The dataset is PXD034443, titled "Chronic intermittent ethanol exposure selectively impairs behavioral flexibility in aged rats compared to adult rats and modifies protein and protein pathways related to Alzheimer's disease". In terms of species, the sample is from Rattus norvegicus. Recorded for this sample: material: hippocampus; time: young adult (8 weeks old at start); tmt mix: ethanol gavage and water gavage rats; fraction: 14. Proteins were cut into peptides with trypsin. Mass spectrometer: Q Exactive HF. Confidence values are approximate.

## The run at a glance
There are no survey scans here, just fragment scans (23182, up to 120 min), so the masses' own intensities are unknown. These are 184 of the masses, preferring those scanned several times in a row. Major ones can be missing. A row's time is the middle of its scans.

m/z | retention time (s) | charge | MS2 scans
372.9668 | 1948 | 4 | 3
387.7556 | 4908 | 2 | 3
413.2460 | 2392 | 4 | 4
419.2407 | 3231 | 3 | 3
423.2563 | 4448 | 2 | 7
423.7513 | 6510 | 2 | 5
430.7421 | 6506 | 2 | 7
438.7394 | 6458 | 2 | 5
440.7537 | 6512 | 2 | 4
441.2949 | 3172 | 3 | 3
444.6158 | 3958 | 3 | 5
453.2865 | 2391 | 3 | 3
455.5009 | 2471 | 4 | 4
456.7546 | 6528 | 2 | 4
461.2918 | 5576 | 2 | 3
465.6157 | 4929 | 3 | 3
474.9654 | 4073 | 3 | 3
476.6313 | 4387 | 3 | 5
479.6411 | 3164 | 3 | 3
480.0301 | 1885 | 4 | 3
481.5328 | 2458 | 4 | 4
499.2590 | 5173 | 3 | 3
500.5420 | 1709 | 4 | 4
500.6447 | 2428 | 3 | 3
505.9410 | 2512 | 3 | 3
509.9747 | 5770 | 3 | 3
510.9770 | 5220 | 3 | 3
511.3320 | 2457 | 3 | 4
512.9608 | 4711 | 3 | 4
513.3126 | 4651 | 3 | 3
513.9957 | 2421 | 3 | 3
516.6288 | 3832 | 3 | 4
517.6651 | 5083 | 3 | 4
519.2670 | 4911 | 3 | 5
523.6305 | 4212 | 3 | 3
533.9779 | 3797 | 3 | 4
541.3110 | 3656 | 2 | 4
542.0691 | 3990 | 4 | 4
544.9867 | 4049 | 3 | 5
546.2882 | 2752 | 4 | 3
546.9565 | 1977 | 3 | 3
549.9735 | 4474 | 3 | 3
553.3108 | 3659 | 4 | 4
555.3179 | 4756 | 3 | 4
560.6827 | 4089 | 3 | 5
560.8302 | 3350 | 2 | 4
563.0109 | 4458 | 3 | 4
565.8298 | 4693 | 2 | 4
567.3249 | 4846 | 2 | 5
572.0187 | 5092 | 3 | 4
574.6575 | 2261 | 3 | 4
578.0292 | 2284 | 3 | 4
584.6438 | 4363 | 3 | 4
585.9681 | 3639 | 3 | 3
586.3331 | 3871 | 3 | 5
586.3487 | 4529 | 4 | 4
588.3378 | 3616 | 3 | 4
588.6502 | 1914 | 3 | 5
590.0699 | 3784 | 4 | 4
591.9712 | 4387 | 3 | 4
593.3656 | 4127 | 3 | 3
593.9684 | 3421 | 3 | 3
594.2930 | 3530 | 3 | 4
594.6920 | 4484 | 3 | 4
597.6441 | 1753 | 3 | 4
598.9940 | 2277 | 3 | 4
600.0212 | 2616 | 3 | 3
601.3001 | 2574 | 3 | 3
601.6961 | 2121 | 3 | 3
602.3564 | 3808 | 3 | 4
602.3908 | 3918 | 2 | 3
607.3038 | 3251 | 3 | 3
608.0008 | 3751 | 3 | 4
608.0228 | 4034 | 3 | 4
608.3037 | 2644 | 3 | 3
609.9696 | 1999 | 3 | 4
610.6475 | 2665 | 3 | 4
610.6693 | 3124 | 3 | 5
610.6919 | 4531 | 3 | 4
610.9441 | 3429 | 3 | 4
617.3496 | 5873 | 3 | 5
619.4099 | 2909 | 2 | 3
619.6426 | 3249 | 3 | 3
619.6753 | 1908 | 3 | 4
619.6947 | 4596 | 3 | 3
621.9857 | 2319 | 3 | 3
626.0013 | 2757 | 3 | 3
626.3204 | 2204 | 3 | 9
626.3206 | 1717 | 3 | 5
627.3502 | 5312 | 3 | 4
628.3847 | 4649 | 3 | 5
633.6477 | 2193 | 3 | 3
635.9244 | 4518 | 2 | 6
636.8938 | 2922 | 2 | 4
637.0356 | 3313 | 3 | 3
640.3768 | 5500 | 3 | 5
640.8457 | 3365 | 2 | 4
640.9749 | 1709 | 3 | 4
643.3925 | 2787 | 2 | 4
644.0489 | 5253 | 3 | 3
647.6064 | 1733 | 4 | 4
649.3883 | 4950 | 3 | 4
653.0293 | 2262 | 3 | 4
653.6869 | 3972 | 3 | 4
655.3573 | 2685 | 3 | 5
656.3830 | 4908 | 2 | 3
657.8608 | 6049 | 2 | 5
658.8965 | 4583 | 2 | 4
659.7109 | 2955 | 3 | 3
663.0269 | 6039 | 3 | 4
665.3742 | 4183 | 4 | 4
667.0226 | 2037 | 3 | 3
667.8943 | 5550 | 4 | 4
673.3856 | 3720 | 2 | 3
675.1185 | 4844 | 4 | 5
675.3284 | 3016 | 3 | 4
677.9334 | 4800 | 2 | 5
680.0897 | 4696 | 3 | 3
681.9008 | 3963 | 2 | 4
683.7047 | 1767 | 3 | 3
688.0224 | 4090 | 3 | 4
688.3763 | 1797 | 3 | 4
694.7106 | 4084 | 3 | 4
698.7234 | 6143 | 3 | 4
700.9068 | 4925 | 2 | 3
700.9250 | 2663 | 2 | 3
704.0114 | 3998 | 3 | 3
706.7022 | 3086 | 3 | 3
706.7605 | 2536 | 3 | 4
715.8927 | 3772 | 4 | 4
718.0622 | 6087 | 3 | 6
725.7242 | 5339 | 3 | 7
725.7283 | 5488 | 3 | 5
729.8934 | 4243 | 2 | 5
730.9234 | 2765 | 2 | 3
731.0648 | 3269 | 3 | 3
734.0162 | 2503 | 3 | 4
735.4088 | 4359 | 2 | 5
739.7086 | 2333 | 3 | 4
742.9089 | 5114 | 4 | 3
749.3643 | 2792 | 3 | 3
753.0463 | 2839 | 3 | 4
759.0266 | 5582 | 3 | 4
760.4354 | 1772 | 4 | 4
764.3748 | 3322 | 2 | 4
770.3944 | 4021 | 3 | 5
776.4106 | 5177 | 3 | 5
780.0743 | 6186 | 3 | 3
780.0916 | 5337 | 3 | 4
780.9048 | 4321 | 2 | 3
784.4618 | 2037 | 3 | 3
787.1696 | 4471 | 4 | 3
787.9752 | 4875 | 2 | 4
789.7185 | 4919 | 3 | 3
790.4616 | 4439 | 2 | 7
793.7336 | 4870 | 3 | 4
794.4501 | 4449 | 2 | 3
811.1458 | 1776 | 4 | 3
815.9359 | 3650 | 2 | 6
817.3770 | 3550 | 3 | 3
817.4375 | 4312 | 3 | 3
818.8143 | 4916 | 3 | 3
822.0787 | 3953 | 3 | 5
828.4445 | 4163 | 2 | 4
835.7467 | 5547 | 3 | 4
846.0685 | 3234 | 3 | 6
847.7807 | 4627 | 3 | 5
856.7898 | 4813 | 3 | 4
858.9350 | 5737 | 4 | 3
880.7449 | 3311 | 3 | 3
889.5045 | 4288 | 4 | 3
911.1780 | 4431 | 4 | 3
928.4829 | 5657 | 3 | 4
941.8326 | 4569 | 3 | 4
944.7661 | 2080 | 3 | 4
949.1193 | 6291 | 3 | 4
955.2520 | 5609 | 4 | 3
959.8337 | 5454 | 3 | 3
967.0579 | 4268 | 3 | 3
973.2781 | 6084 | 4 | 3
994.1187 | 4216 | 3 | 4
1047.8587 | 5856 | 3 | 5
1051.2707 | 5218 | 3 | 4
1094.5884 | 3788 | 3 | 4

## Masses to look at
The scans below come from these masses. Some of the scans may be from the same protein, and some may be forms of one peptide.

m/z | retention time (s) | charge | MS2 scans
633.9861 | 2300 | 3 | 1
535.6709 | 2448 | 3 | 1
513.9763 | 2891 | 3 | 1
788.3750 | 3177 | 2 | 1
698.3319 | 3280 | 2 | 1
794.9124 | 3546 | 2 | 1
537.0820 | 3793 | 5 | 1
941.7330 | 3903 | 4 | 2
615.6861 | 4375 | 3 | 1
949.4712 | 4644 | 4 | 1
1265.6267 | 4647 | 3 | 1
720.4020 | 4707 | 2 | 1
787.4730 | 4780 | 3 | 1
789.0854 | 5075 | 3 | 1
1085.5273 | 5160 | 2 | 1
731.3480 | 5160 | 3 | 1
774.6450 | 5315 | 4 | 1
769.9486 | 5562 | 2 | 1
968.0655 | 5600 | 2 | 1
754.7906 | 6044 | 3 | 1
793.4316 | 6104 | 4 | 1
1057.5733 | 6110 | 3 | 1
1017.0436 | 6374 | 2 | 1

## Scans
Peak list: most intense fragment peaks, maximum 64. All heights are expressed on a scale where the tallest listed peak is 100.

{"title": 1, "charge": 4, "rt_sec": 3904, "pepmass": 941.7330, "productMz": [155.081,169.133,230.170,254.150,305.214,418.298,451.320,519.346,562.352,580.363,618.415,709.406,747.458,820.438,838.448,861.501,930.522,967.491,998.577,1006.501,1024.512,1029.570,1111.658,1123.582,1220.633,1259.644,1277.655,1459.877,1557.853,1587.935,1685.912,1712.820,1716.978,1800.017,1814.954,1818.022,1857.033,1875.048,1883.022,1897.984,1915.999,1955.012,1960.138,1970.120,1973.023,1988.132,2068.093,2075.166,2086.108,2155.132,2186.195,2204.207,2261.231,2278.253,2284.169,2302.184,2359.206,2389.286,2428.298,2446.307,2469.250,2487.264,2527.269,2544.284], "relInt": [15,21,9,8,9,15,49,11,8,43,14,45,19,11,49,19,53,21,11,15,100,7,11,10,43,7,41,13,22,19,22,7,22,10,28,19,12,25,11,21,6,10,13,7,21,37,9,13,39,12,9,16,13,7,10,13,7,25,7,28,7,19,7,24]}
Fragment ions: 451.320 = y1 +K(+304.21), 580.363 = y2 +E, 709.406 = y3 +E, 838.448 = y4 +E, 967.491 = y5 +E, 1024.512 = y6 +G, 1123.582 = y7 +V, 1220.633 = y8 +P, 1277.655 = y9 +G, 1006.501 = y22^3, 418.298 = b1 +(+304.21)-L, 519.346 = b2 +T, 618.415 = b3 +V, 747.458 = b4 +E, 861.501 = b5 +N, 1557.853 = b8 +S(+79.97)PK(+304.21), 1685.912 = b9 +Q, 1814.954 = b10 +E, 1915.999 = b11 +T, 1973.023 = b12 +G, 2086.108 = b13 +I, 2302.184 = b15 +SE, 2359.206 = b16 +G, 2487.264 = b17 +Q, 2544.284 = b18 +G, 562.352 = y2-H2O, 820.438 = y4-H2O, 1259.644 = y9-H2O, 930.522 = b6-H3PO4, 1459.877 = b8-H3PO4, 1587.935 = b9-H3PO4, 1716.978 = b10-H3PO4, 1818.022 = b11-H3PO4, 1897.984 = b11-H2O, 1875.048 = b12-H3PO4, 1955.012 = b12-H2O, 1988.132 = b13-H3PO4, 2068.093 = b13-H2O, 2075.166 = b14-H3PO4, 2155.132 = b14-H2O, 2204.207 = b15-H3PO4, 2284.169 = b15-H2O, 2261.231 = b16-H3PO4, 2389.286 = b17-H3PO4, 2469.250 = b17-H2O, 2446.307 = b18-H3PO4, 2527.269 = b18-NH3, 155.081 = GP internal, 254.150 = GPV internal, 305.214 = intact tag
Potential peptides:
* (+304.21)-LTVENS(+79.97)PK(+304.21)QETGISEGQGPVGEEEEK(+304.21): high, 99%
Source protein: Density-regulated protein (Denr, B0BNB2)

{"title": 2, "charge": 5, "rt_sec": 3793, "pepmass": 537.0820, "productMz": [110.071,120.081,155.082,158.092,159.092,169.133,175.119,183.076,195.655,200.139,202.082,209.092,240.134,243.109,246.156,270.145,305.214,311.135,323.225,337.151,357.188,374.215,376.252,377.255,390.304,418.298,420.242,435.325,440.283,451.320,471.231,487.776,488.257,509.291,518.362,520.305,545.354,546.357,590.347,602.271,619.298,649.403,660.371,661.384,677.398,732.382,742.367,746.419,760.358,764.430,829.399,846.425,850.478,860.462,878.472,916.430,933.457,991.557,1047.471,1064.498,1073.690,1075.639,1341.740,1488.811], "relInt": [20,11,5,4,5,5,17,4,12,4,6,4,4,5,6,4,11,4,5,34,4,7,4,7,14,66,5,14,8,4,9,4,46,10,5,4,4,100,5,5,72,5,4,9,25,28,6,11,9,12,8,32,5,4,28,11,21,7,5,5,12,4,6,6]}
Fragment ions: 175.119 = y1 +R, 246.156 = y2 +A, 660.371 = y6, 846.425 = y8 +AD, 418.298 = b1 +(+304.21)-L, 158.092 = y1-NH3, 829.399 = y8-NH3, 390.304 = a1, 305.214 = intact tag
Potential peptides:
* (+304.21)-LEAENNLAVYRQEADEATLAR at M+1: medium, 65%
* something else: very low, 35%
Source protein: Glial fibrillary acidic protein (Gfap, P47819), if the peptide is right

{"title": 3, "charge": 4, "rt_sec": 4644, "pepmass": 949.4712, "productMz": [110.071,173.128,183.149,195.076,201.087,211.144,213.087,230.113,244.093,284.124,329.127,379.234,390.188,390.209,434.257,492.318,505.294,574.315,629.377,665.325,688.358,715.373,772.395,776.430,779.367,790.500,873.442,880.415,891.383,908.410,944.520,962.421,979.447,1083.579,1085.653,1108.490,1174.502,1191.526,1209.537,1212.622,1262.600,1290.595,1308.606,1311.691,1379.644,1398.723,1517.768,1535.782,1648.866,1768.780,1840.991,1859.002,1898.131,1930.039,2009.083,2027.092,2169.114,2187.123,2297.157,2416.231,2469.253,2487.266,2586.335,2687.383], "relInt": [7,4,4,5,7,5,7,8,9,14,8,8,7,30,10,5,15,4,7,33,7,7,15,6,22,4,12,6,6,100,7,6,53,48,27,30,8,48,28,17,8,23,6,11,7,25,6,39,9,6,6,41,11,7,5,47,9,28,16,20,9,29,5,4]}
Fragment ions: 390.209 = y4, 715.373 = y7 +PID, 772.395 = y8 +G, 873.442 = y9 +T, 1083.579 = y11 +PL, 1212.622 = y12 +E, 1311.691 = y13 +V, 1398.723 = y14 +S, 1535.782 = y15 +H, 1648.866 = y16 +I, 1859.002 = y18 +PL, 1930.039 = y19 +A, 2027.092 = y20 +P, 2187.123 = y21 +C(+57.02), 2416.231 = y23 +TQ, 2487.266 = y24 +A, 2586.335 = y25 +V, 2687.383 = y26 +T, 434.257 = b1 +(+304.21)-E, 505.294 = b2 +A, 665.325 = b3 +C(+57.02), 779.367 = b4 +N, 908.410 = b5 +E, 979.447 = b6 +A, 1108.490 = b7 +E, 1209.537 = b8 +T, 1308.606 = b9 +V, 1379.644 = b10 +A, 1768.780 = b13 +TQC(+57.02), 1517.768 = y15-H2O, 1840.991 = y18-H2O, 2009.083 = y20-H2O, 2169.114 = y21-H2O, 2297.157 = y22-H2O, 2469.253 = y24-H2O, 891.383 = b5-NH3, 962.421 = b6-NH3, 1191.526 = b8-H2O, 1290.595 = b9-H2O, 880.415 = a5, 183.149 = PL-CO internal, 201.087 = EA internal, 211.144 = PL internal, 230.113 = TQ internal, 244.093 = NE internal, 329.127 = C(+57.02)PA internal, 379.234 = PAPL internal, 492.318 = PAPLI internal, 629.377 = PAPLIH internal, 110.071 = immonium H
Potential peptides:
* (+304.21)-EAC(+57.02)NEAETVATQC(+57.02)PAPLIHSVEPLTGPIDGGTR: high, 99%
Source protein: Plexin-B1 (Plxnb1, D3ZDX5)

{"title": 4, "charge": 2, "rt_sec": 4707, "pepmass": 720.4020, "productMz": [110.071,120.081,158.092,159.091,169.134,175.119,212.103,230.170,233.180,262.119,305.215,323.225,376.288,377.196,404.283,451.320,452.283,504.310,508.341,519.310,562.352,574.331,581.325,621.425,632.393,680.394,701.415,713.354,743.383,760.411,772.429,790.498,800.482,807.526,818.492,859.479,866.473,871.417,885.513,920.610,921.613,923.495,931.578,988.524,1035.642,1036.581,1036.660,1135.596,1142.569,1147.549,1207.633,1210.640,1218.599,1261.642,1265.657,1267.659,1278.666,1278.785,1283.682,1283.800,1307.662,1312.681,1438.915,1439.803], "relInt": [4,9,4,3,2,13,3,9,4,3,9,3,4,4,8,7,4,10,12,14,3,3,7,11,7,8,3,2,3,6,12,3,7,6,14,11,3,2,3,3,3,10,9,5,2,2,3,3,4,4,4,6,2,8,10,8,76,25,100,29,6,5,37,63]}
Fragment ions: 175.119 = y1 +R, 574.331 = y5, 760.411 = y6 +W, 859.479 = y7 +V, 988.524 = y8 +E, 452.283 = b1 +(+304.21)-F, 581.325 = b2 +E, 680.394 = b3 +V, 866.473 = b4 +W, 923.495 = b5 +G, 1036.581 = b6 +L, 158.092 = y1-NH3, 743.383 = y6-NH3, 1439.803 = p, 120.081 = immonium F, 159.091 = immonium W, 305.215 = intact tag
Potential peptides:
* (+304.21)-FEVWGLQTR: fairly high, 90%
Source protein: Phosphatidylinositol transfer protein, cytoplasmic 1 (Pitpnc1, A0A8I6A182)
Further peaks fit a co-eluting peptide: (+304.21)-AGAPNGLFNVVQGGAATGQFLC(+57.02)QHR, 4+, precursor 719.37. Ions: 504.310 = b3, 713.354 = y5, 772.429 = b6, 885.513 = b7

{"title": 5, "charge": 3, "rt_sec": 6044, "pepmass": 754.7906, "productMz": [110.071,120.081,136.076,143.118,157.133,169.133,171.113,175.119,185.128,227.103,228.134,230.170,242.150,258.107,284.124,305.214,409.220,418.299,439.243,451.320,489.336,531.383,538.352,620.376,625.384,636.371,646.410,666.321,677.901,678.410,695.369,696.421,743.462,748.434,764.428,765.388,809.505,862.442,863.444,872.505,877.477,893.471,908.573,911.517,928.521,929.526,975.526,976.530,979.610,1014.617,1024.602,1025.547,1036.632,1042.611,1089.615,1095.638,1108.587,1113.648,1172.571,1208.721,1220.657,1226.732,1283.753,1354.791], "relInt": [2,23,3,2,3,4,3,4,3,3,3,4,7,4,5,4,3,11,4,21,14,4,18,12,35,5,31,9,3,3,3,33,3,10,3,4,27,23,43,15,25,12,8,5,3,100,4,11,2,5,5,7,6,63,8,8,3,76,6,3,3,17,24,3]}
Fragment ions: 451.320 = y1 +K(+304.21), 538.352 = y2 +S, 625.384 = y3 +S, 696.421 = y4 +A, 809.505 = y5 +I, 908.573 = y6 +V, 979.610 = y7 +A, 1036.632 = y8 +G, 418.299 = b1 +(+304.21)-I, 531.383 = b2 +L, 646.410 = b3 +D, 743.462 = b4 +P, 872.505 = b5 +E, 929.526 = b6 +G, 1042.611 = b7 +L, 1113.648 = b8 +A, 1226.732 = b9 +L, 1283.753 = b10 +G, 1354.791 = b11 +A, 678.410 = y4-H2O, 911.517 = b6-H2O, 1024.602 = b7-H2O, 1095.638 = b8-H2O, 1208.721 = b9-H2O, 1014.617 = a7, 143.118 = GL-CO internal, 157.133 = LA-CO internal, 171.113 = GL internal, 185.128 = LA internal, 227.103 = PE internal, 228.134 = GAV internal, 242.150 = GLA internal, 284.124 = PEG internal, 305.214 = intact tag
Potential peptides:
* (+304.21)-ILDPEGLALGAVIASSK(+304.21): high, 99%
Source protein: pre-rRNA 2'-O-ribose RNA methyltransferase FTSJ3 (Ftsj3, Q5RJT2)
Further peaks fit a co-eluting peptide: (+304.21)-LAMQEFM(+15.99)ILPVGAESFR, 3+, precursor 753.73. Ions: 175.119 = y1, 409.220 = y3, 489.336 = b2, 620.376 = b3, 666.321 = y6, 748.434 = b4, 765.388 = y7, 862.442 = y8, 877.477 = b5, 975.526 = y9

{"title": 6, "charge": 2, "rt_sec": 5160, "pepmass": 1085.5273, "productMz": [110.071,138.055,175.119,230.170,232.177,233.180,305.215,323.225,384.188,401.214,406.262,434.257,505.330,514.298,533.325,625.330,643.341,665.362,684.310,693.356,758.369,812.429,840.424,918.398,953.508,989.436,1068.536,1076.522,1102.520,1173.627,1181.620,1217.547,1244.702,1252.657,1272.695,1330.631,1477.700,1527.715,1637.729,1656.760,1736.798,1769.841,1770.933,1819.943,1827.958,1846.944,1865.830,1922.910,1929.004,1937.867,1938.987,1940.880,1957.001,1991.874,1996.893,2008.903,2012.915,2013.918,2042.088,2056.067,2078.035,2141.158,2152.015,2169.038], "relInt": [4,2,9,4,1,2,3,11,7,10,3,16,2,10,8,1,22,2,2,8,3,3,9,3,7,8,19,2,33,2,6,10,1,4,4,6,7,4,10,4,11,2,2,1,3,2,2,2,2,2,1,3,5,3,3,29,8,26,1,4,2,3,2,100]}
Fragment ions: 175.119 = y1 +R, 401.214 = y3 +PE, 514.298 = y4 +I, 643.341 = y5 +E, 758.369 = y6 +D, 918.398 = y7 +C(+57.02), 989.436 = y8 +A, 1102.520 = y9 +I, 1217.547 = y10 +D, 1330.631 = y11 +I, 1477.700 = y12 +F, 1637.729 = y13 +C(+57.02), 1736.798 = y14 +V, 434.257 = b1 +(+304.21)-E, 533.325 = b2 +V, 693.356 = b3 +C(+57.02), 840.424 = b4 +F, 953.508 = b5 +I, 1068.536 = b6 +D, 1181.620 = b7 +I, 1252.657 = b8 +A, 1527.715 = b10 +C(+57.02)D, 1656.760 = b11 +E, 1769.841 = b12 +I, 384.188 = y3-NH3, 625.330 = y5-H2O, 406.262 = a1, 505.330 = a2, 665.362 = a3, 812.429 = a4, 1076.522 = p-H2O^2, 305.215 = intact tag
Potential peptides:
* (+304.21)-EVC(+57.02)FIDIAC(+57.02)DEIPER: high, 99%
Source protein: Phosphatidylinositol transfer protein, cytoplasmic 1 (Pitpnc1, A0A8I6A182)

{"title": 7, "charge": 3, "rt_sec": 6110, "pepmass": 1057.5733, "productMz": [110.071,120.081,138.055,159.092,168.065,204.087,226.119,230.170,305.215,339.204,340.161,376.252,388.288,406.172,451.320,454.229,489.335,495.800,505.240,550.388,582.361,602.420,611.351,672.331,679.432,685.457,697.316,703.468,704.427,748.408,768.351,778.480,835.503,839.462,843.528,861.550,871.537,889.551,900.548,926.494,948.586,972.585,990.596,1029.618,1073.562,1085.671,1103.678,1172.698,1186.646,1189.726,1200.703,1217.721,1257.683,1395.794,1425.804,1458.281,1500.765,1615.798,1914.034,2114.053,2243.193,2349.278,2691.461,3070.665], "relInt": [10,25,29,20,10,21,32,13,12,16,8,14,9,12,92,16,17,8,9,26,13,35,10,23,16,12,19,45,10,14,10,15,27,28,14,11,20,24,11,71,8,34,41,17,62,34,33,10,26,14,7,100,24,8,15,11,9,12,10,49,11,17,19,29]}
Fragment ions: 451.320 = y1 +K(+304.21), 550.388 = y2 +V, 679.432 = y3 +E, 839.462 = y4 +C(+57.02), 926.494 = y5 +S, 1073.562 = y6 +F, 1186.646 = y7 +L, 1257.683 = y8 +A, 1500.765 = y10 +NE, 1615.798 = y11 +D, 376.252 = b1 +(+304.21)-A, 489.335 = b2 +L, 602.420 = b3 +L, 703.468 = b4 +T, 889.551 = b5 +W, 990.596 = b6 +T, 1103.678 = b7 +L, 1217.721 = b8 +N, 1914.034 = b14, 685.457 = b4-H2O, 871.537 = b5-H2O, 972.585 = b6-H2O, 1085.671 = b7-H2O, 1200.703 = b8-NH3, 1425.804 = b10-NH3, 861.550 = a5, 1189.726 = a8, 226.119 = PQ internal, 339.204 = PQI internal, 340.161 = NPQ internal, 454.229 = PQID internal, 697.316 = PQIDNE internal, 120.081 = immonium F, 159.092 = immonium W, 305.215 = intact tag
Potential peptides:
* (+304.21)-ALLTWTLNPQIDNEALFSC(+57.02)EVK(+304.21): high, 99%
Source protein: Immunoglobulin superfamily member 21 (Igsf21, M0RAS4)

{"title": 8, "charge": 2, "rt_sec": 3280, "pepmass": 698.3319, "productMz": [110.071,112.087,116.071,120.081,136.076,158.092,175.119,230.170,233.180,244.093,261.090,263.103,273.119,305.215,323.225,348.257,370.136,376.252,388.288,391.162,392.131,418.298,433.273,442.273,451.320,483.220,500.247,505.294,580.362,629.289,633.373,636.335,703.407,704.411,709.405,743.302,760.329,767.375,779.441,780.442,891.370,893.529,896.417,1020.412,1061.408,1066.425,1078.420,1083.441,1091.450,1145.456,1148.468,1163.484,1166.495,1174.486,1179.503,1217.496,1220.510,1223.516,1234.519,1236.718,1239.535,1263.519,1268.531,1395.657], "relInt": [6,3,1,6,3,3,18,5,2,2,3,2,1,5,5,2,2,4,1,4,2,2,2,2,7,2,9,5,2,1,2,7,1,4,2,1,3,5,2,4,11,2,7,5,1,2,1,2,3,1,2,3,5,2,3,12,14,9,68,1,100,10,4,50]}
Fragment ions: 175.119 = y1 +R, 500.247 = y4 +LN(-17.03)D, 629.289 = y5 +E, 760.329 = y6 +M, 891.370 = y7 +M, 1020.412 = y8 +E, 376.252 = b1 +(+304.21)-A, 505.294 = b2 +E, 636.335 = b3 +M, 767.375 = b4 +M, 896.417 = b5 +E, 158.092 = y1-NH3, 273.119 = y2-NH3, 370.136 = y3-NH3, 483.220 = y4-NH3, 743.302 = y6-NH3, 348.257 = a1, 1395.657 = p, 112.087 = immonium R-NH3, 305.215 = intact tag
Potential peptides:
* (+304.21)-AEMMELN(-17.03)DR: medium, 70%
* something else: very low, 30%
Source protein: Glial fibrillary acidic protein (Gfap, P47819), if the peptide is right

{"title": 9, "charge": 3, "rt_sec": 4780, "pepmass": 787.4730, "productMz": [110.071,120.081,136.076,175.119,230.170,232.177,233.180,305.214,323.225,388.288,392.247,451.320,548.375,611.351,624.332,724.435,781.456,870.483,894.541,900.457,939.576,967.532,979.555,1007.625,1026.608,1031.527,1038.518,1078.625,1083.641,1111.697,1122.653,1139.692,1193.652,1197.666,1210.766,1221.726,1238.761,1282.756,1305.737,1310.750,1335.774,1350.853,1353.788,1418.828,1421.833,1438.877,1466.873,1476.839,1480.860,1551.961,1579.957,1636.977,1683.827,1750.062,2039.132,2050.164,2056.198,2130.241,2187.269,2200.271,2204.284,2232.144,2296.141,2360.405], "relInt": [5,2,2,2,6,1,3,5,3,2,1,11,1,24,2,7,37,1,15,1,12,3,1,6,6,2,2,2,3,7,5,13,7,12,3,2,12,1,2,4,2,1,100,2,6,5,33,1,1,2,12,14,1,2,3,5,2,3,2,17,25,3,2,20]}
Fragment ions: 451.320 = y1 +K(+304.21), 611.351 = y2 +C(+57.02), 724.435 = y3 +I, 781.456 = y4 +G, 894.541 = y5 +I, 1007.625 = y6 +I, 1122.653 = y7 +D, 1221.726 = y8 +V, 1421.833 = y10 +SL, 392.247 = b1 +(+304.21)-S, 939.576 = b3 +K(+304.21)D, 1026.608 = b4 +S, 1139.692 = b5 +L, 1238.761 = b6 +V, 1353.788 = b7 +D, 1466.873 = b8 +I, 1579.957 = b9 +I, 1636.977 = b10 +G, 1750.062 = b11 +I, 1335.774 = b7-H2O, 1111.697 = a5, 1210.766 = a6, 1438.877 = a8, 1551.961 = a9, 2360.405 = p, 305.214 = intact tag
Potential peptides:
* (+304.21)-SK(+304.21)DSLVDIIGIC(+57.02)K(+304.21): high, 99%
Source protein: Replication protein A subunit (Rpa1, Q7TP21)

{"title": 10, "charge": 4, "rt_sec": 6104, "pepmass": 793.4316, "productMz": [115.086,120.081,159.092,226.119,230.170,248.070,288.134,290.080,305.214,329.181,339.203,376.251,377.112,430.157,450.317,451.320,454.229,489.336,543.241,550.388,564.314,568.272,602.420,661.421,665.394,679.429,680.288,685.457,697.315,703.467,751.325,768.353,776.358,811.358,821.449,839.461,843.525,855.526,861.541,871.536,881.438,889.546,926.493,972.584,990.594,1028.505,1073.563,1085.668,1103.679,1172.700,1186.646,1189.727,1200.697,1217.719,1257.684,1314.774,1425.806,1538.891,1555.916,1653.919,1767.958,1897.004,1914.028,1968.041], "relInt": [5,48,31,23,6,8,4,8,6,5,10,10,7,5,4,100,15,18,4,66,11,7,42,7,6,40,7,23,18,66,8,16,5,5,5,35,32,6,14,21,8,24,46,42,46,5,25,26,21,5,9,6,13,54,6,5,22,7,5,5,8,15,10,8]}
Same neutral mass as scan 7, at another charge and at about the same time. The peaks in common include that scan's y1, y2, y3, y4, y5, y6, y7 and y8.
Fragment ions: 451.320 = y1 +K(+304.21), 550.388 = y2 +V, 679.429 = y3 +E, 839.461 = y4 +C(+57.02), 926.493 = y5 +S, 1073.563 = y6 +F, 1186.646 = y7 +L, 1257.684 = y8 +A, 376.251 = b1 +(+304.21)-A, 489.336 = b2 +L, 602.420 = b3 +L, 703.467 = b4 +T, 889.546 = b5 +W, 990.594 = b6 +T, 1103.679 = b7 +L, 1217.719 = b8 +N, 1314.774 = b9 +P, 1555.916 = b11 +QI, 1914.028 = b14 +DNE, 661.421 = y3-H2O, 821.449 = y4-H2O, 685.457 = b4-H2O, 871.536 = b5-H2O, 972.584 = b6-H2O, 1085.668 = b7-H2O, 1200.697 = b8-NH3, 1425.806 = b10-NH3, 1538.891 = b11-NH3, 1653.919 = b12-NH3, 1767.958 = b13-NH3, 1897.004 = b14-NH3, 1968.041 = b15-NH3, 1189.727 = a8, 226.119 = PQ internal, 248.070 = SC(+57.02) internal, 288.134 = TW internal, 290.080 = C(+57.02)E internal, 329.181 = TLN internal, 339.203 = PQI internal, 377.112 = SC(+57.02)E internal, 430.157 = DNEA internal, 454.229 = PQID internal, 568.272 = PQIDN internal, 697.315 = PQIDNE internal, 120.081 = immonium F, 159.092 = immonium W, 305.214 = intact tag
Potential peptides:
* (+304.21)-ALLTWTLNPQIDNEALFSC(+57.02)EVK(+304.21): high, 99%
Source protein: Immunoglobulin superfamily member 21 (Igsf21, M0RAS4)

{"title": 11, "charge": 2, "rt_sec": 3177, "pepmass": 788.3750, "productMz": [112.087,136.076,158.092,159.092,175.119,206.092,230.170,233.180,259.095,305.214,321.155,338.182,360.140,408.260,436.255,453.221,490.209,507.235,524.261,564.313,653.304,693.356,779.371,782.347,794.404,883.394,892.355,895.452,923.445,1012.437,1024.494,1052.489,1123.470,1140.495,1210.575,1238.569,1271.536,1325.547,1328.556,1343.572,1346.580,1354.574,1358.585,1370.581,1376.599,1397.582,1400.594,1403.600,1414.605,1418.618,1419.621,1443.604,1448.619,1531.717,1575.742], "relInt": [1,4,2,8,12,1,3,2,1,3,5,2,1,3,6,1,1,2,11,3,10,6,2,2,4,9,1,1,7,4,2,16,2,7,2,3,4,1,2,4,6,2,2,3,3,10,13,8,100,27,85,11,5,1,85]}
Fragment ions: 175.119 = y1 +R, 338.182 = y2 +Y, 524.261 = y3 +W, 653.304 = y4 +E, 782.347 = y5 +E, 883.394 = y6 +T, 1012.437 = y7 +E, 1140.495 = y8 +Q, 436.255 = b1 +(+304.21)-M, 564.313 = b2 +Q, 693.356 = b3 +E, 794.404 = b4 +T, 923.445 = b5 +E, 1052.489 = b6 +E, 1238.569 = b7 +W, 158.092 = y1-NH3, 321.155 = y2-NH3, 507.235 = y3-NH3, 1123.470 = y8-NH3, 408.260 = a1, 895.452 = a5, 1024.494 = a6, 1210.575 = a7, 779.371 = p-H2O^2, 1575.742 = p, 360.140 = ETE internal, 112.087 = immonium R-NH3, 136.076 = immonium Y, 159.092 = immonium W, 305.214 = intact tag
Potential peptides:
* (+304.21)-MQETEEWYR: high, 99%
Source protein: Glial fibrillary acidic protein (Gfap, P47819)

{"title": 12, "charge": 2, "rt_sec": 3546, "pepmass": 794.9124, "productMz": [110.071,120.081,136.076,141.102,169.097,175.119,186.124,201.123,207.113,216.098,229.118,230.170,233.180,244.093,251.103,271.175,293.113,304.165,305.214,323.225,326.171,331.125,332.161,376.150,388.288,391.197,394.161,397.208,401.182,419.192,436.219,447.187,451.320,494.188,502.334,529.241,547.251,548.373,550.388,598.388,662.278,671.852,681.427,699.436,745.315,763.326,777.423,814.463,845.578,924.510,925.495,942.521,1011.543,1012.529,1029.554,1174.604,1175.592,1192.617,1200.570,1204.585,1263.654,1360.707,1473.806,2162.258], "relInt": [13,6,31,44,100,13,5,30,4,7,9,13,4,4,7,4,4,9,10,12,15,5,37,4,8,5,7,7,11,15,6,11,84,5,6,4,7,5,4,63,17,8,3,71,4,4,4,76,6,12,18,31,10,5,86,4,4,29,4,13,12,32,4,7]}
Fragment ions: 451.320 = y1 +K(+304.21), 598.388 = y2 +F, 699.436 = y3 +T, 814.463 = y4 +D, 942.521 = y5 +Q, 1029.554 = y6 +S, 1192.617 = y7 +Y, 1263.654 = y8 +A, 1360.707 = y9 +P, 229.118 = b2 +DI, 326.171 = b3 +P, 397.208 = b4 +A, 681.427 = y3-H2O, 924.510 = y5-H2O, 925.495 = y5-NH3, 1011.543 = y6-H2O, 1012.529 = y6-NH3, 1174.604 = y7-H2O, 1175.592 = y7-NH3, 671.852 = y9-H2O^2, 201.123 = a2, 141.102 = PA-CO internal, 169.097 = PA internal, 216.098 = SQ internal, 244.093 = QD internal, 251.103 = YS internal, 331.125 = SQD internal, 332.161 = PAY internal, 419.192 = PAYS internal, 494.188 = YSQD internal, 547.251 = PAYSQ internal, 662.278 = PAYSQD internal, 120.081 = immonium F, 136.076 = immonium Y, 305.214 = intact tag
Potential peptides:
* DIPAYSQDTFK(+304.21): high, 99%
Source protein: Dolichyl-diphosphooligosaccharide--protein glycosyltransferase subunit 1 (Rpn1, P07153)

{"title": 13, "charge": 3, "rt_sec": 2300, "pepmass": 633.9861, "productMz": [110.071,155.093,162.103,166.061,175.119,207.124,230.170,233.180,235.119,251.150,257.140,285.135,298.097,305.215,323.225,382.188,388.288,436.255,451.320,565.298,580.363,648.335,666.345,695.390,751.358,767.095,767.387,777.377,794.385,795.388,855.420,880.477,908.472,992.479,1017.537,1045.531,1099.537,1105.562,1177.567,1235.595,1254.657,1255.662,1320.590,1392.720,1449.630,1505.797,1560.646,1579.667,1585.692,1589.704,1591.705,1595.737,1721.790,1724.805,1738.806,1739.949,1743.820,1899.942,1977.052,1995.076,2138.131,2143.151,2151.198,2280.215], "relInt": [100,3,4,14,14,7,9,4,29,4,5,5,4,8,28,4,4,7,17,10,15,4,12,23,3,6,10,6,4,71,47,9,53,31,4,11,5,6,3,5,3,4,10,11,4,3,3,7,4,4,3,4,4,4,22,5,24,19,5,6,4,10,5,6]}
Fragment ions: 451.320 = y1 +K(+304.21), 580.363 = y2 +E, 695.390 = y3 +D, 855.420 = y4 +C(+57.02), 992.479 = y5 +H, 1105.562 = y6 +L, 436.255 = b1 +(+304.21)-M, 565.298 = b2 +E, 666.345 = b3 +T, 795.388 = b4 +E, 908.472 = b5 +L, 1045.531 = b6 +H, 1320.590 = b8 +C(+57.02)D, 1449.630 = b9 +E, 648.335 = b3-H2O, 777.377 = b4-H2O, 880.477 = a5, 1017.537 = a6, 1899.942 = p, 251.150 = LH internal, 298.097 = HC(+57.02) internal, 110.071 = immonium H, 305.215 = intact tag
Potential peptides:
* (+304.21)-METELHC(+57.02)DEK(+304.21): high, 99%
Source protein: Serine hydrolase RBBP9 (Rbbp9, O88350)

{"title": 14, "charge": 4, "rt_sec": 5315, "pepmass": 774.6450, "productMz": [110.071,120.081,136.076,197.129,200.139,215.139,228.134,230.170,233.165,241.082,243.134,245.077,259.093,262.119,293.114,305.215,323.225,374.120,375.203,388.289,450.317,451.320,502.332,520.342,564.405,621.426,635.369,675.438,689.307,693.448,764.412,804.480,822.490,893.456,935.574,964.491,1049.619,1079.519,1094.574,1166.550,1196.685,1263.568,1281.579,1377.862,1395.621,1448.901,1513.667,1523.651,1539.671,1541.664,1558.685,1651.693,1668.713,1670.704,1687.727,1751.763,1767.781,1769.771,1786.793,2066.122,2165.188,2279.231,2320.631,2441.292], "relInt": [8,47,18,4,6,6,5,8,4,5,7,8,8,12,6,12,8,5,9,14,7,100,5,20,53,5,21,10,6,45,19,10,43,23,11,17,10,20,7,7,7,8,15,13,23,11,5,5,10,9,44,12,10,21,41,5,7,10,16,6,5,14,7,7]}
Fragment ions: 451.320 = y1 +K(+304.21), 564.405 = y2 +L, 693.448 = y3 +E, 822.490 = y4 +E, 935.574 = y5 +L, 1049.619 = y6 +N, 1196.685 = y7 +F, 520.342 = b2 +SK(+304.21), 635.369 = b3 +D, 764.412 = b4 +E, 893.456 = b5 +E, 964.491 = b6 +A, 1079.519 = b7 +D, 1166.550 = b8 +S, 1281.579 = b9 +D, 1395.621 = b10 +N, 1558.685 = b11 +Y, 1687.727 = b12 +E, 1786.793 = b13 +V, 675.438 = y3-H2O, 804.480 = y4-H2O, 502.332 = b2-H2O, 1263.568 = b9-H2O, 689.307 = b10-H2O^2, 1541.664 = b11-NH3, 1670.704 = b12-NH3, 1769.771 = b13-NH3, 200.139 = NL-CO internal, 215.139 = LE-CO internal, 228.134 = NL internal, 241.082 = EE-H2O internal, 243.134 = LE internal, 245.077 = DE internal, 259.093 = EE internal, 262.119 = FN internal, 293.114 = YE internal, 374.120 = DEE internal, 375.203 = LFN internal, 120.081 = immonium F, 136.076 = immonium Y, 305.215 = intact tag
Potential peptides:
* SK(+304.21)DEEADSDNYEVLFNLEELK(+304.21): high, 99%
Source protein: Prolyl endopeptidase-like (Prepl, Q5HZA6)

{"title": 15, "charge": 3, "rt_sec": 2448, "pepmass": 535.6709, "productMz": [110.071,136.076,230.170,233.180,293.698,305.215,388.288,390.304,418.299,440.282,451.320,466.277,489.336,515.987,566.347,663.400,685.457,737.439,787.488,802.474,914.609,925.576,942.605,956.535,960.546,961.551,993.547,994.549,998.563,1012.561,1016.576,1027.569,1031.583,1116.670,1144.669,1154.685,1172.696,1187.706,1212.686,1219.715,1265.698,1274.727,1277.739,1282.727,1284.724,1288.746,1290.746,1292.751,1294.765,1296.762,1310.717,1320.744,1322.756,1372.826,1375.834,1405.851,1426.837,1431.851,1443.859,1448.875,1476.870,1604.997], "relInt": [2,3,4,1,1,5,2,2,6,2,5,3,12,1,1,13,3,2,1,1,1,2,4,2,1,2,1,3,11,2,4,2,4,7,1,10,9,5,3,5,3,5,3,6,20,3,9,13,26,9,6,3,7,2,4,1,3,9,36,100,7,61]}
Fragment ions: 451.320 = y1 +K(+304.21), 566.347 = y2 +D, 663.400 = y3 +P, 1116.670 = y7, 1187.706 = y8 +A, 418.299 = b1 +(+304.21)-L, 489.336 = b2 +A, 685.457 = b4 +PV, 942.605 = b6 +TR, 1154.685 = b8 +PD, 802.474 = y4-NH3, 925.576 = b6-NH3, 390.304 = a1, 914.609 = a6, 1604.997 = p, 305.215 = intact tag
Potential peptides:
* (+304.21)-LAPVTRPDK(+304.21): fairly high, 90%
Source protein: Oxaloacetate tautomerase Fahd2a, mitochondrial (Fahd2a, B2RYW9)

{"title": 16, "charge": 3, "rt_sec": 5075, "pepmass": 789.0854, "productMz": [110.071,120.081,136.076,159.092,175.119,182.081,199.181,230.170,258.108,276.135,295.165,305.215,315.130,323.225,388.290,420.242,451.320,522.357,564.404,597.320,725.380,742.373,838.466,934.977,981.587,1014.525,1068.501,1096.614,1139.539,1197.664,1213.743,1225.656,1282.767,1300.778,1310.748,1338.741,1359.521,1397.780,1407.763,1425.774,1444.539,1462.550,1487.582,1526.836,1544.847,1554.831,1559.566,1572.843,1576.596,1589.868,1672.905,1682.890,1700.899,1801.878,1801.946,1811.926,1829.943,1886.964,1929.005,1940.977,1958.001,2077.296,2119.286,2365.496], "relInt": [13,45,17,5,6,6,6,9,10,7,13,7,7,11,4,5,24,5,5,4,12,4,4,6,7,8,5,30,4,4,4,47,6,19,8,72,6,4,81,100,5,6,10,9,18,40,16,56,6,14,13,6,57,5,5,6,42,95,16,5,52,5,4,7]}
Fragment ions: 182.081 = y1 +Y, 295.165 = y2 +I, 420.242 = b1 +(+304.21)-D, 981.587 = b3 +K(+304.21)E, 1096.614 = b4 +D, 1225.656 = b5 +E, 1338.741 = b6 +L, 1425.774 = b7 +S, 1572.843 = b8 +F, 1700.899 = b9 +Q, 1829.943 = b10 +E, 1886.964 = b11 +G, 1958.001 = b12 +A, 1407.763 = b7-H2O, 1554.831 = b8-H2O, 1682.890 = b9-H2O, 1811.926 = b10-H2O, 934.977 = b11-H2O^2, 1940.977 = b12-NH3, 1197.664 = a5, 1310.748 = a6, 1397.780 = a7, 1544.847 = a8, 1672.905 = a9, 1801.946 = a10, 258.108 = QE internal, 276.135 = FQ internal, 315.130 = QEG internal, 120.081 = immonium F, 136.076 = immonium Y, 305.215 = intact tag
Potential peptides:
* (+304.21)-DK(+304.21)EDELSFQEGAIIY: high, 99%
Source protein: a variant or close relative of Abl interactor 1 (Abi1, Q9QZM5)

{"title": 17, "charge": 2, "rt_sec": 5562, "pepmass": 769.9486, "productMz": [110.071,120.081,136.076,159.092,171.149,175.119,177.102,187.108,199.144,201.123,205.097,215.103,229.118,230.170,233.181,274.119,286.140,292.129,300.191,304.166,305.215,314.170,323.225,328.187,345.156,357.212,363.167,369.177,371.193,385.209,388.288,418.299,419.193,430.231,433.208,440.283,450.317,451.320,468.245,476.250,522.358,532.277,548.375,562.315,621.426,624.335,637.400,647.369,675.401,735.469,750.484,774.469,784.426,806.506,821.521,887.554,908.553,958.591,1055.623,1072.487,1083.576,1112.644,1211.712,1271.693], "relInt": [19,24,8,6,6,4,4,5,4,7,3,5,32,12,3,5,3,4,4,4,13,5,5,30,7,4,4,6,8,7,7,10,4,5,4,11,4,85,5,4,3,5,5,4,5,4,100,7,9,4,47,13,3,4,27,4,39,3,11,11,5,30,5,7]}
Fragment ions: 451.320 = y1 +K(+304.21), 637.400 = y2 +W, 750.484 = y3 +L, 821.521 = y4 +A, 908.553 = y5 +S, 1055.623 = y6 +F, 1112.644 = y7 +G, 1211.712 = y8 +V, 229.118 = b2 +ID, 328.187 = b3 +V, 201.123 = a2, 300.191 = a3, 171.149 = VV-CO internal, 177.102 = GF-CO internal, 187.108 = DV-CO internal, 199.144 = VV internal, 205.097 = GF internal, 215.103 = DV internal, 274.119 = GFS-H2O internal, 292.129 = GFS internal, 304.166 = VGF internal, 314.170 = DVV internal, 363.167 = GFSA internal, 371.193 = DVVG internal, 120.081 = immonium F, 159.092 = immonium W, 305.215 = intact tag
Potential peptides:
* IDVVGFSALWK(+304.21): high, 99%
Source protein: Peflin (Pef1, Q641Z8)

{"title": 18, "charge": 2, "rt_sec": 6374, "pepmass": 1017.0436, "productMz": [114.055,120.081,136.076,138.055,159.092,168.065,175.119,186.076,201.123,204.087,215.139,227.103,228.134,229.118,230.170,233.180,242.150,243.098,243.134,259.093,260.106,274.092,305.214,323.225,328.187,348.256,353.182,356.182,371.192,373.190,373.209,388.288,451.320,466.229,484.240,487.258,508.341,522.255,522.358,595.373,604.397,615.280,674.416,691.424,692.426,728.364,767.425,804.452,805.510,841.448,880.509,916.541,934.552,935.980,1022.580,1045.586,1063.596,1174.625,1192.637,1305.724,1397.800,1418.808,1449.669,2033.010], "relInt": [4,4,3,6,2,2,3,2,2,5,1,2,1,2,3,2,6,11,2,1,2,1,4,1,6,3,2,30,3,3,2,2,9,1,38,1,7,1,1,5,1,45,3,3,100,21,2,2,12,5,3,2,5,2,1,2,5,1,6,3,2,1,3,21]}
Fragment ions: 451.320 = y1 +K(+304.21), 508.341 = y2 +G, 595.373 = y3 +S, 692.426 = y4 +P, 805.510 = y5 +I, 934.552 = y6 +E, 1063.596 = y7 +E, 1192.637 = y8 +E, 1305.724 = y9 +L, 1418.808 = y10 +L, 114.055 = b1 +(+42.01)-A, 243.098 = b2 +E, 356.182 = b3 +L, 484.240 = b4 +Q, 615.280 = b5 +M, 728.364 = b6 +L, 841.448 = b7 +L, 674.416 = y4-H2O, 916.541 = y6-H2O, 1045.586 = y7-H2O, 1174.625 = y8-H2O, 466.229 = b4-H2O, 328.187 = a3, 215.139 = EL-CO internal, 242.150 = LQ internal, 243.134 = EL internal, 259.093 = EE internal, 260.106 = QM internal, 353.182 = ELQ-H2O internal, 371.192 = ELQ internal, 373.190 = LQM internal, 487.258 = MLLE internal, 305.214 = intact tag
Potential peptides:
* (+42.01)-AELQMLLEEEIPSGK(+304.21): high, 99%
Source protein: Abl interactor 1 (Abi1, Q9QZM5)

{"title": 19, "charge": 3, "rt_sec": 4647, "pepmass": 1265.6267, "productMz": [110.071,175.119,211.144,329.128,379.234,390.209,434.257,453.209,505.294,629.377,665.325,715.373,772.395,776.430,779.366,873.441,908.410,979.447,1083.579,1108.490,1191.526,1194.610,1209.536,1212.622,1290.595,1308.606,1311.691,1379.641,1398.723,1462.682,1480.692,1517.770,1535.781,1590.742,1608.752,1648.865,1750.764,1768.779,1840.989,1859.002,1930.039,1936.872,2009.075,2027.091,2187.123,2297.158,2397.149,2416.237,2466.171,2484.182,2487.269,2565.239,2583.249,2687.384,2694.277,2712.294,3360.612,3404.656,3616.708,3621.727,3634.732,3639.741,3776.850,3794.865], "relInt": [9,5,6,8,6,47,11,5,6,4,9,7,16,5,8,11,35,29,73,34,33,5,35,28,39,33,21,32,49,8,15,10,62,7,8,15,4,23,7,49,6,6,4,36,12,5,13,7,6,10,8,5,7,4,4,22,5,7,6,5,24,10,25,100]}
Same neutral mass as scan 3, in a different charge state and at about the same time. The peaks in common include scan 3's y16, y18, y19, y20, y21, y23, y24 and y26.
Fragment ions: 175.119 = y1 +R, 390.209 = y4 +GGT, 715.373 = y7 +PID, 772.395 = y8 +G, 873.441 = y9 +T, 1083.579 = y11 +PL, 1212.622 = y12 +E, 1311.691 = y13 +V, 1398.723 = y14 +S, 1535.781 = y15 +H, 1648.865 = y16 +I, 1859.002 = y18 +PL, 1930.039 = y19 +A, 2027.091 = y20 +P, 2187.123 = y21 +C(+57.02), 2416.237 = y23 +TQ, 2487.269 = y24 +A, 2687.384 = y26 +TV, 434.257 = b1 +(+304.21)-E, 505.294 = b2 +A, 665.325 = b3 +C(+57.02), 779.366 = b4 +N, 908.410 = b5 +E, 979.447 = b6 +A, 1108.490 = b7 +E, 1209.536 = b8 +T, 1308.606 = b9 +V, 1379.641 = b10 +A, 1480.692 = b11 +T, 1608.752 = b12 +Q, 1768.779 = b13 +C(+57.02), 1936.872 = b15 +PA, 2397.149 = b19, 2484.182 = b20 +S, 2583.249 = b21 +V, 2712.294 = b22 +E, 1194.610 = y12-H2O, 1517.770 = y15-H2O, 1840.989 = y18-H2O, 2009.075 = y20-H2O, 2297.158 = y22-H2O, 1191.526 = b8-H2O, 1290.595 = b9-H2O, 1462.682 = b11-H2O, 1590.742 = b12-H2O, 1750.764 = b13-H2O, 2466.171 = b20-H2O, 2565.239 = b21-H2O, 2694.277 = b22-H2O, 3794.865 = p, 211.144 = PL internal, 329.128 = C(+57.02)PA internal, 379.234 = PAPL internal, 453.209 = HSVE internal, 629.377 = PAPLIH internal, 110.071 = immonium H
Potential peptides:
* (+304.21)-EAC(+57.02)NEAETVATQC(+57.02)PAPLIHSVEPLTGPIDGGTR: high, 99%
Source protein: Plexin-B1 (Plxnb1, D3ZDX5)

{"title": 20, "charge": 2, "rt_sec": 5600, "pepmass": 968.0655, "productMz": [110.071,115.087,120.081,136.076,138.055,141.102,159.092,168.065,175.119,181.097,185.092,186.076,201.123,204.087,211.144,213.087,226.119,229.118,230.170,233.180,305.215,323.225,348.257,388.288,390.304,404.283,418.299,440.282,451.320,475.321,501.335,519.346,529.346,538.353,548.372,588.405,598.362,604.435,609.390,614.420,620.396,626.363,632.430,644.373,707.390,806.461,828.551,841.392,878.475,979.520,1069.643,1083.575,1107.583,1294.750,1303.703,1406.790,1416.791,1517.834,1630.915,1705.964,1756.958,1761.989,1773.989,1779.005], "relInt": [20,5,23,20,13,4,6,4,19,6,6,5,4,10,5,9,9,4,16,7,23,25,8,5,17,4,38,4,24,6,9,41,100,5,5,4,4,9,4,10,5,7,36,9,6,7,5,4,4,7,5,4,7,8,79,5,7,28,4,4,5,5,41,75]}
Fragment ions: 175.119 = y1 +R, 529.346 = y4 +LQI, 644.373 = y5 +N(+0.98), 878.475 = y7 +FS, 979.520 = y8 +T, 1107.583 = y9 +Q, 1303.703 = y11 +PV, 1416.791 = y12 +I, 1517.834 = y13 +T, 418.299 = b1 +(+304.21)-I, 519.346 = b2 +T, 632.430 = b3 +I, 828.551 = b5 +PV, 1406.790 = b10, 501.335 = b2-H2O, 614.420 = b3-H2O, 1630.915 = b12-NH3, 390.304 = a1, 604.435 = a3, 201.123 = N(+0.98)L-CO internal, 211.144 = IP internal, 229.118 = N(+0.98)L internal, 120.081 = immonium F, 305.215 = intact tag
Potential peptides:
* (+304.21)-ITIPVQTFSN(+0.98)LQIR: high, 99%
Source protein: Glial fibrillary acidic protein (Gfap, P47819)

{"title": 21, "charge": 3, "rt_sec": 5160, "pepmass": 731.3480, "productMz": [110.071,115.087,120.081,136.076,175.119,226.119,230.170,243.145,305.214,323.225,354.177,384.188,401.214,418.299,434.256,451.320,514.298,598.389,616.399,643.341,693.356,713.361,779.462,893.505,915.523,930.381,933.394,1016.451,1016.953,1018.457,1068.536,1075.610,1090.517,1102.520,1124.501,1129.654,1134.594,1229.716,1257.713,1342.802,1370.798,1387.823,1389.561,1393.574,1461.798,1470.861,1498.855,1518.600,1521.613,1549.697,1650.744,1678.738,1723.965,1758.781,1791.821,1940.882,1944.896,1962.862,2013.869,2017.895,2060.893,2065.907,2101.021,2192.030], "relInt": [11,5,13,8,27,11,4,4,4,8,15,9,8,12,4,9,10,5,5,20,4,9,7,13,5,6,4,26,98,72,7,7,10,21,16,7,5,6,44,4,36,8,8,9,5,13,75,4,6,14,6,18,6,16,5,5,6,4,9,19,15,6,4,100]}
Against scan 6, this peptide measures about 21.98 Da heavier. Shared peaks include scan 6's b1, b3, y1, y3, y4, y5 and y9. Moved by the same mass: that scan's b6 to 1090.517, b10 to 1549.697, b11 to 1678.738, b12 to 1791.821, y14 to 1758.781.
Fragment ions: 175.119 = y1 +R, 401.214 = y3 +PE, 514.298 = y4 +I, 643.341 = y5 +E, 1102.520 = y9, 1758.781 = y14, 434.256 = b1 +(+304.21)-E, 693.356 = b3 +VC(+57.02), 1090.517 = b6 +FID(+21.98), 1549.697 = b10, 1678.738 = b11 +E, 1791.821 = b12 +I, 384.188 = y3-NH3, 1650.744 = a11, 2192.030 = p, 120.081 = immonium F, 305.214 = intact tag
Potential peptides:
* (+304.21)-EVC(+57.02)FIDIAC(+57.02)DEIPER and a sodium ion in place of a proton (+21.982 Da), position not fixed by the fragments: fairly high, 90%
Source protein: Phosphatidylinositol transfer protein, cytoplasmic 1 (Pitpnc1, A0A8I6A182)

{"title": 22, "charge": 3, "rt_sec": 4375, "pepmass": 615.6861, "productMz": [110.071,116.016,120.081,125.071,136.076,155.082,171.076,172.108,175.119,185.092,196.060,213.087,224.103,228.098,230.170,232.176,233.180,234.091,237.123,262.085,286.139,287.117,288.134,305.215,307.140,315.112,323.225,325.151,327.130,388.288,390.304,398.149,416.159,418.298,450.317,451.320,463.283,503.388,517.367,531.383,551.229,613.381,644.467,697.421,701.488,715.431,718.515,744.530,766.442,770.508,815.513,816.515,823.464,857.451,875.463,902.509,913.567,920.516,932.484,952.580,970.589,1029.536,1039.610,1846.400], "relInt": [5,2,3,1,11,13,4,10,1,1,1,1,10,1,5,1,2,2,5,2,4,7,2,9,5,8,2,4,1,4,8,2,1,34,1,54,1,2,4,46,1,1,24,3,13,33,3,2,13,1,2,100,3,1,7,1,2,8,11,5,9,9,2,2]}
Fragment ions: 451.320 = y1 +K(+304.21), 715.431 = y3 +TY, 875.463 = y4 +C(+57.02), 932.484 = y5 +G, 1029.536 = y6 +P, 418.298 = b1 +(+304.21)-I, 531.383 = b2 +L, 644.467 = b3 +I, 701.488 = b4 +G, 816.515 = b5 +D, 913.567 = b6 +P, 970.589 = b7 +G, 697.421 = y3-H2O, 857.451 = y4-H2O, 952.580 = b7-H2O, 390.304 = a1, 503.388 = a2, 155.082 = PG internal, 185.092 = DP-CO internal, 213.087 = DP internal, 234.091 = C(+57.02)T-CO internal, 262.085 = C(+57.02)T internal, 286.139 = IGD internal, 315.112 = PGC(+57.02) internal, 327.130 = GDPG internal, 416.159 = PGC(+57.02)T internal, 136.076 = immonium Y, 305.215 = intact tag
Potential peptides:
* (+304.21)-ILIGDPGC(+57.02)TYK(+304.21): high, 99%
Source protein: Alpha-ketoglutarate-dependent dioxygenase FTO (Fto, Q2A121)

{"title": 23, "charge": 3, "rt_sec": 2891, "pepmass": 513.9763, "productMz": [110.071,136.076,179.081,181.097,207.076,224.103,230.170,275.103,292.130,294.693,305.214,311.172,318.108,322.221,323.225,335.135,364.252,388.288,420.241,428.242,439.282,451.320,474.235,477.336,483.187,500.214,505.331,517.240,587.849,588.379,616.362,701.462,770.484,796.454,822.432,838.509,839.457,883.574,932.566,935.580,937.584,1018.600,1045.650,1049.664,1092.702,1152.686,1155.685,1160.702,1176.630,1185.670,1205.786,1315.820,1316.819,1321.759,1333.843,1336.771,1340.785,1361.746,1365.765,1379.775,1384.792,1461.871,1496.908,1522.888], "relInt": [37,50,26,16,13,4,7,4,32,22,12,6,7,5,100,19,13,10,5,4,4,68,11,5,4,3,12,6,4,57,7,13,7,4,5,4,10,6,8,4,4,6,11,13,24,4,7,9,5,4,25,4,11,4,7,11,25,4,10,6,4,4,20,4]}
Fragment ions: 451.320 = y1 +K(+304.21), 588.379 = y2 +H, 294.693 = y2^2, 701.462 = y3 +I, 839.457 = b5, 822.432 = b5-NH3, 110.071 = immonium H, 305.214 = intact tag
Potential peptides:
* (+304.21)-EPPNPIHK(+304.21): fairly high, 90%
Source protein: Forkhead box R2 (Foxr2, A0ABK0M4U4)

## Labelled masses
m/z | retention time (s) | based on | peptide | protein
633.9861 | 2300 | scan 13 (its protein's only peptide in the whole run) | (+304.21)-METELHC(+57.02)DEK(+304.21) | Rbbp9 (rests on one peptide)
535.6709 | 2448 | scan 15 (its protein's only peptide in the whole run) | (+304.21)-LAPVTRPDK(+304.21) | Fahd2a (rests on one peptide)
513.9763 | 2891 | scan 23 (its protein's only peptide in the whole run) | (+304.21)-EPPNPIHK(+304.21) | Foxr2 (rests on one peptide)
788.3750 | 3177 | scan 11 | (+304.21)-MQETEEWYR | Gfap
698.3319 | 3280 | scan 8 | (+304.21)-AEMMELN(-17.03)DR (uncertain) | Gfap, if the peptide is right
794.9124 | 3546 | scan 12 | DIPAYSQDTFK(+304.21) | Rpn1
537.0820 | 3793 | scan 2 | (+304.21)-LEAENNLAVYRQEADEATLAR at M+1 (uncertain) | Gfap, if the peptide is right
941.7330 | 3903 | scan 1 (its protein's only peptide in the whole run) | (+304.21)-LTVENS(+79.97)PK(+304.21)QETGISEGQGPVGEEEEK(+304.21) | Denr (rests on one peptide)
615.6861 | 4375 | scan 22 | (+304.21)-ILIGDPGC(+57.02)TYK(+304.21) | Fto
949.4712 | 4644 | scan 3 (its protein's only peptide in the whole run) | (+304.21)-EAC(+57.02)NEAETVATQC(+57.02)PAPLIHSVEPLTGPIDGGTR | Plxnb1 (rests on one peptide)
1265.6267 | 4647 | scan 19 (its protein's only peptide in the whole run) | (+304.21)-EAC(+57.02)NEAETVATQC(+57.02)PAPLIHSVEPLTGPIDGGTR | Plxnb1 (rests on one peptide)
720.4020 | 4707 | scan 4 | (+304.21)-FEVWGLQTR | Pitpnc1
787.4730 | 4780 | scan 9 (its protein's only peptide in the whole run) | (+304.21)-SK(+304.21)DSLVDIIGIC(+57.02)K(+304.21) | Rpa1 (rests on one peptide)
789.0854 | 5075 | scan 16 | (+304.21)-DK(+304.21)EDELSFQEGAIIY | a variant or close relative of Abi1
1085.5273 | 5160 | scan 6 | (+304.21)-EVC(+57.02)FIDIAC(+57.02)DEIPER | Pitpnc1
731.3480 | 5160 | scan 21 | (+304.21)-EVC(+57.02)FIDIAC(+57.02)DEIPER with a sodium ion in place of a proton (+21.982 Da) (unlocalised) | Pitpnc1
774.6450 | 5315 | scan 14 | SK(+304.21)DEEADSDNYEVLFNLEELK(+304.21) | Prepl
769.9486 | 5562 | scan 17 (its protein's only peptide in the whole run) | IDVVGFSALWK(+304.21) | Pef1 (rests on one peptide)
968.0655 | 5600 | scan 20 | (+304.21)-ITIPVQTFSN(+0.98)LQIR | Gfap
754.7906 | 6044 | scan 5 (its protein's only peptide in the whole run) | (+304.21)-ILDPEGLALGAVIASSK(+304.21) | Ftsj3 (rests on one peptide)
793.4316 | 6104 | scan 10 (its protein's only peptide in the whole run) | (+304.21)-ALLTWTLNPQIDNEALFSC(+57.02)EVK(+304.21) | Igsf21 (rests on one peptide)
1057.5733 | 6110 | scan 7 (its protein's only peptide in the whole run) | (+304.21)-ALLTWTLNPQIDNEALFSC(+57.02)EVK(+304.21) | Igsf21 (rests on one peptide)
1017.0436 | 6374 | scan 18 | (+42.01)-AELQMLLEEEIPSGK(+304.21) | Abi1

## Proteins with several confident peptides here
- Scans 4, 6 and 21: 2 peptides of Phosphatidylinositol transfer protein, cytoplasmic 1 (Pitpnc1, A0A8I6A182). These scans cover residues 134-148 and 191-199 of its 332 residues.
- Scans 11 and 20: 2 peptides of Glial fibrillary acidic protein (Gfap, P47819). These scans cover residues 248-256 and 375-388 of its 430 residues. Scans 2 and 8 may belong here too.
- Scans 16 and 18: 2 peptides of Abl interactor 1 (Abi1, Q9QZM5) or of its close relatives.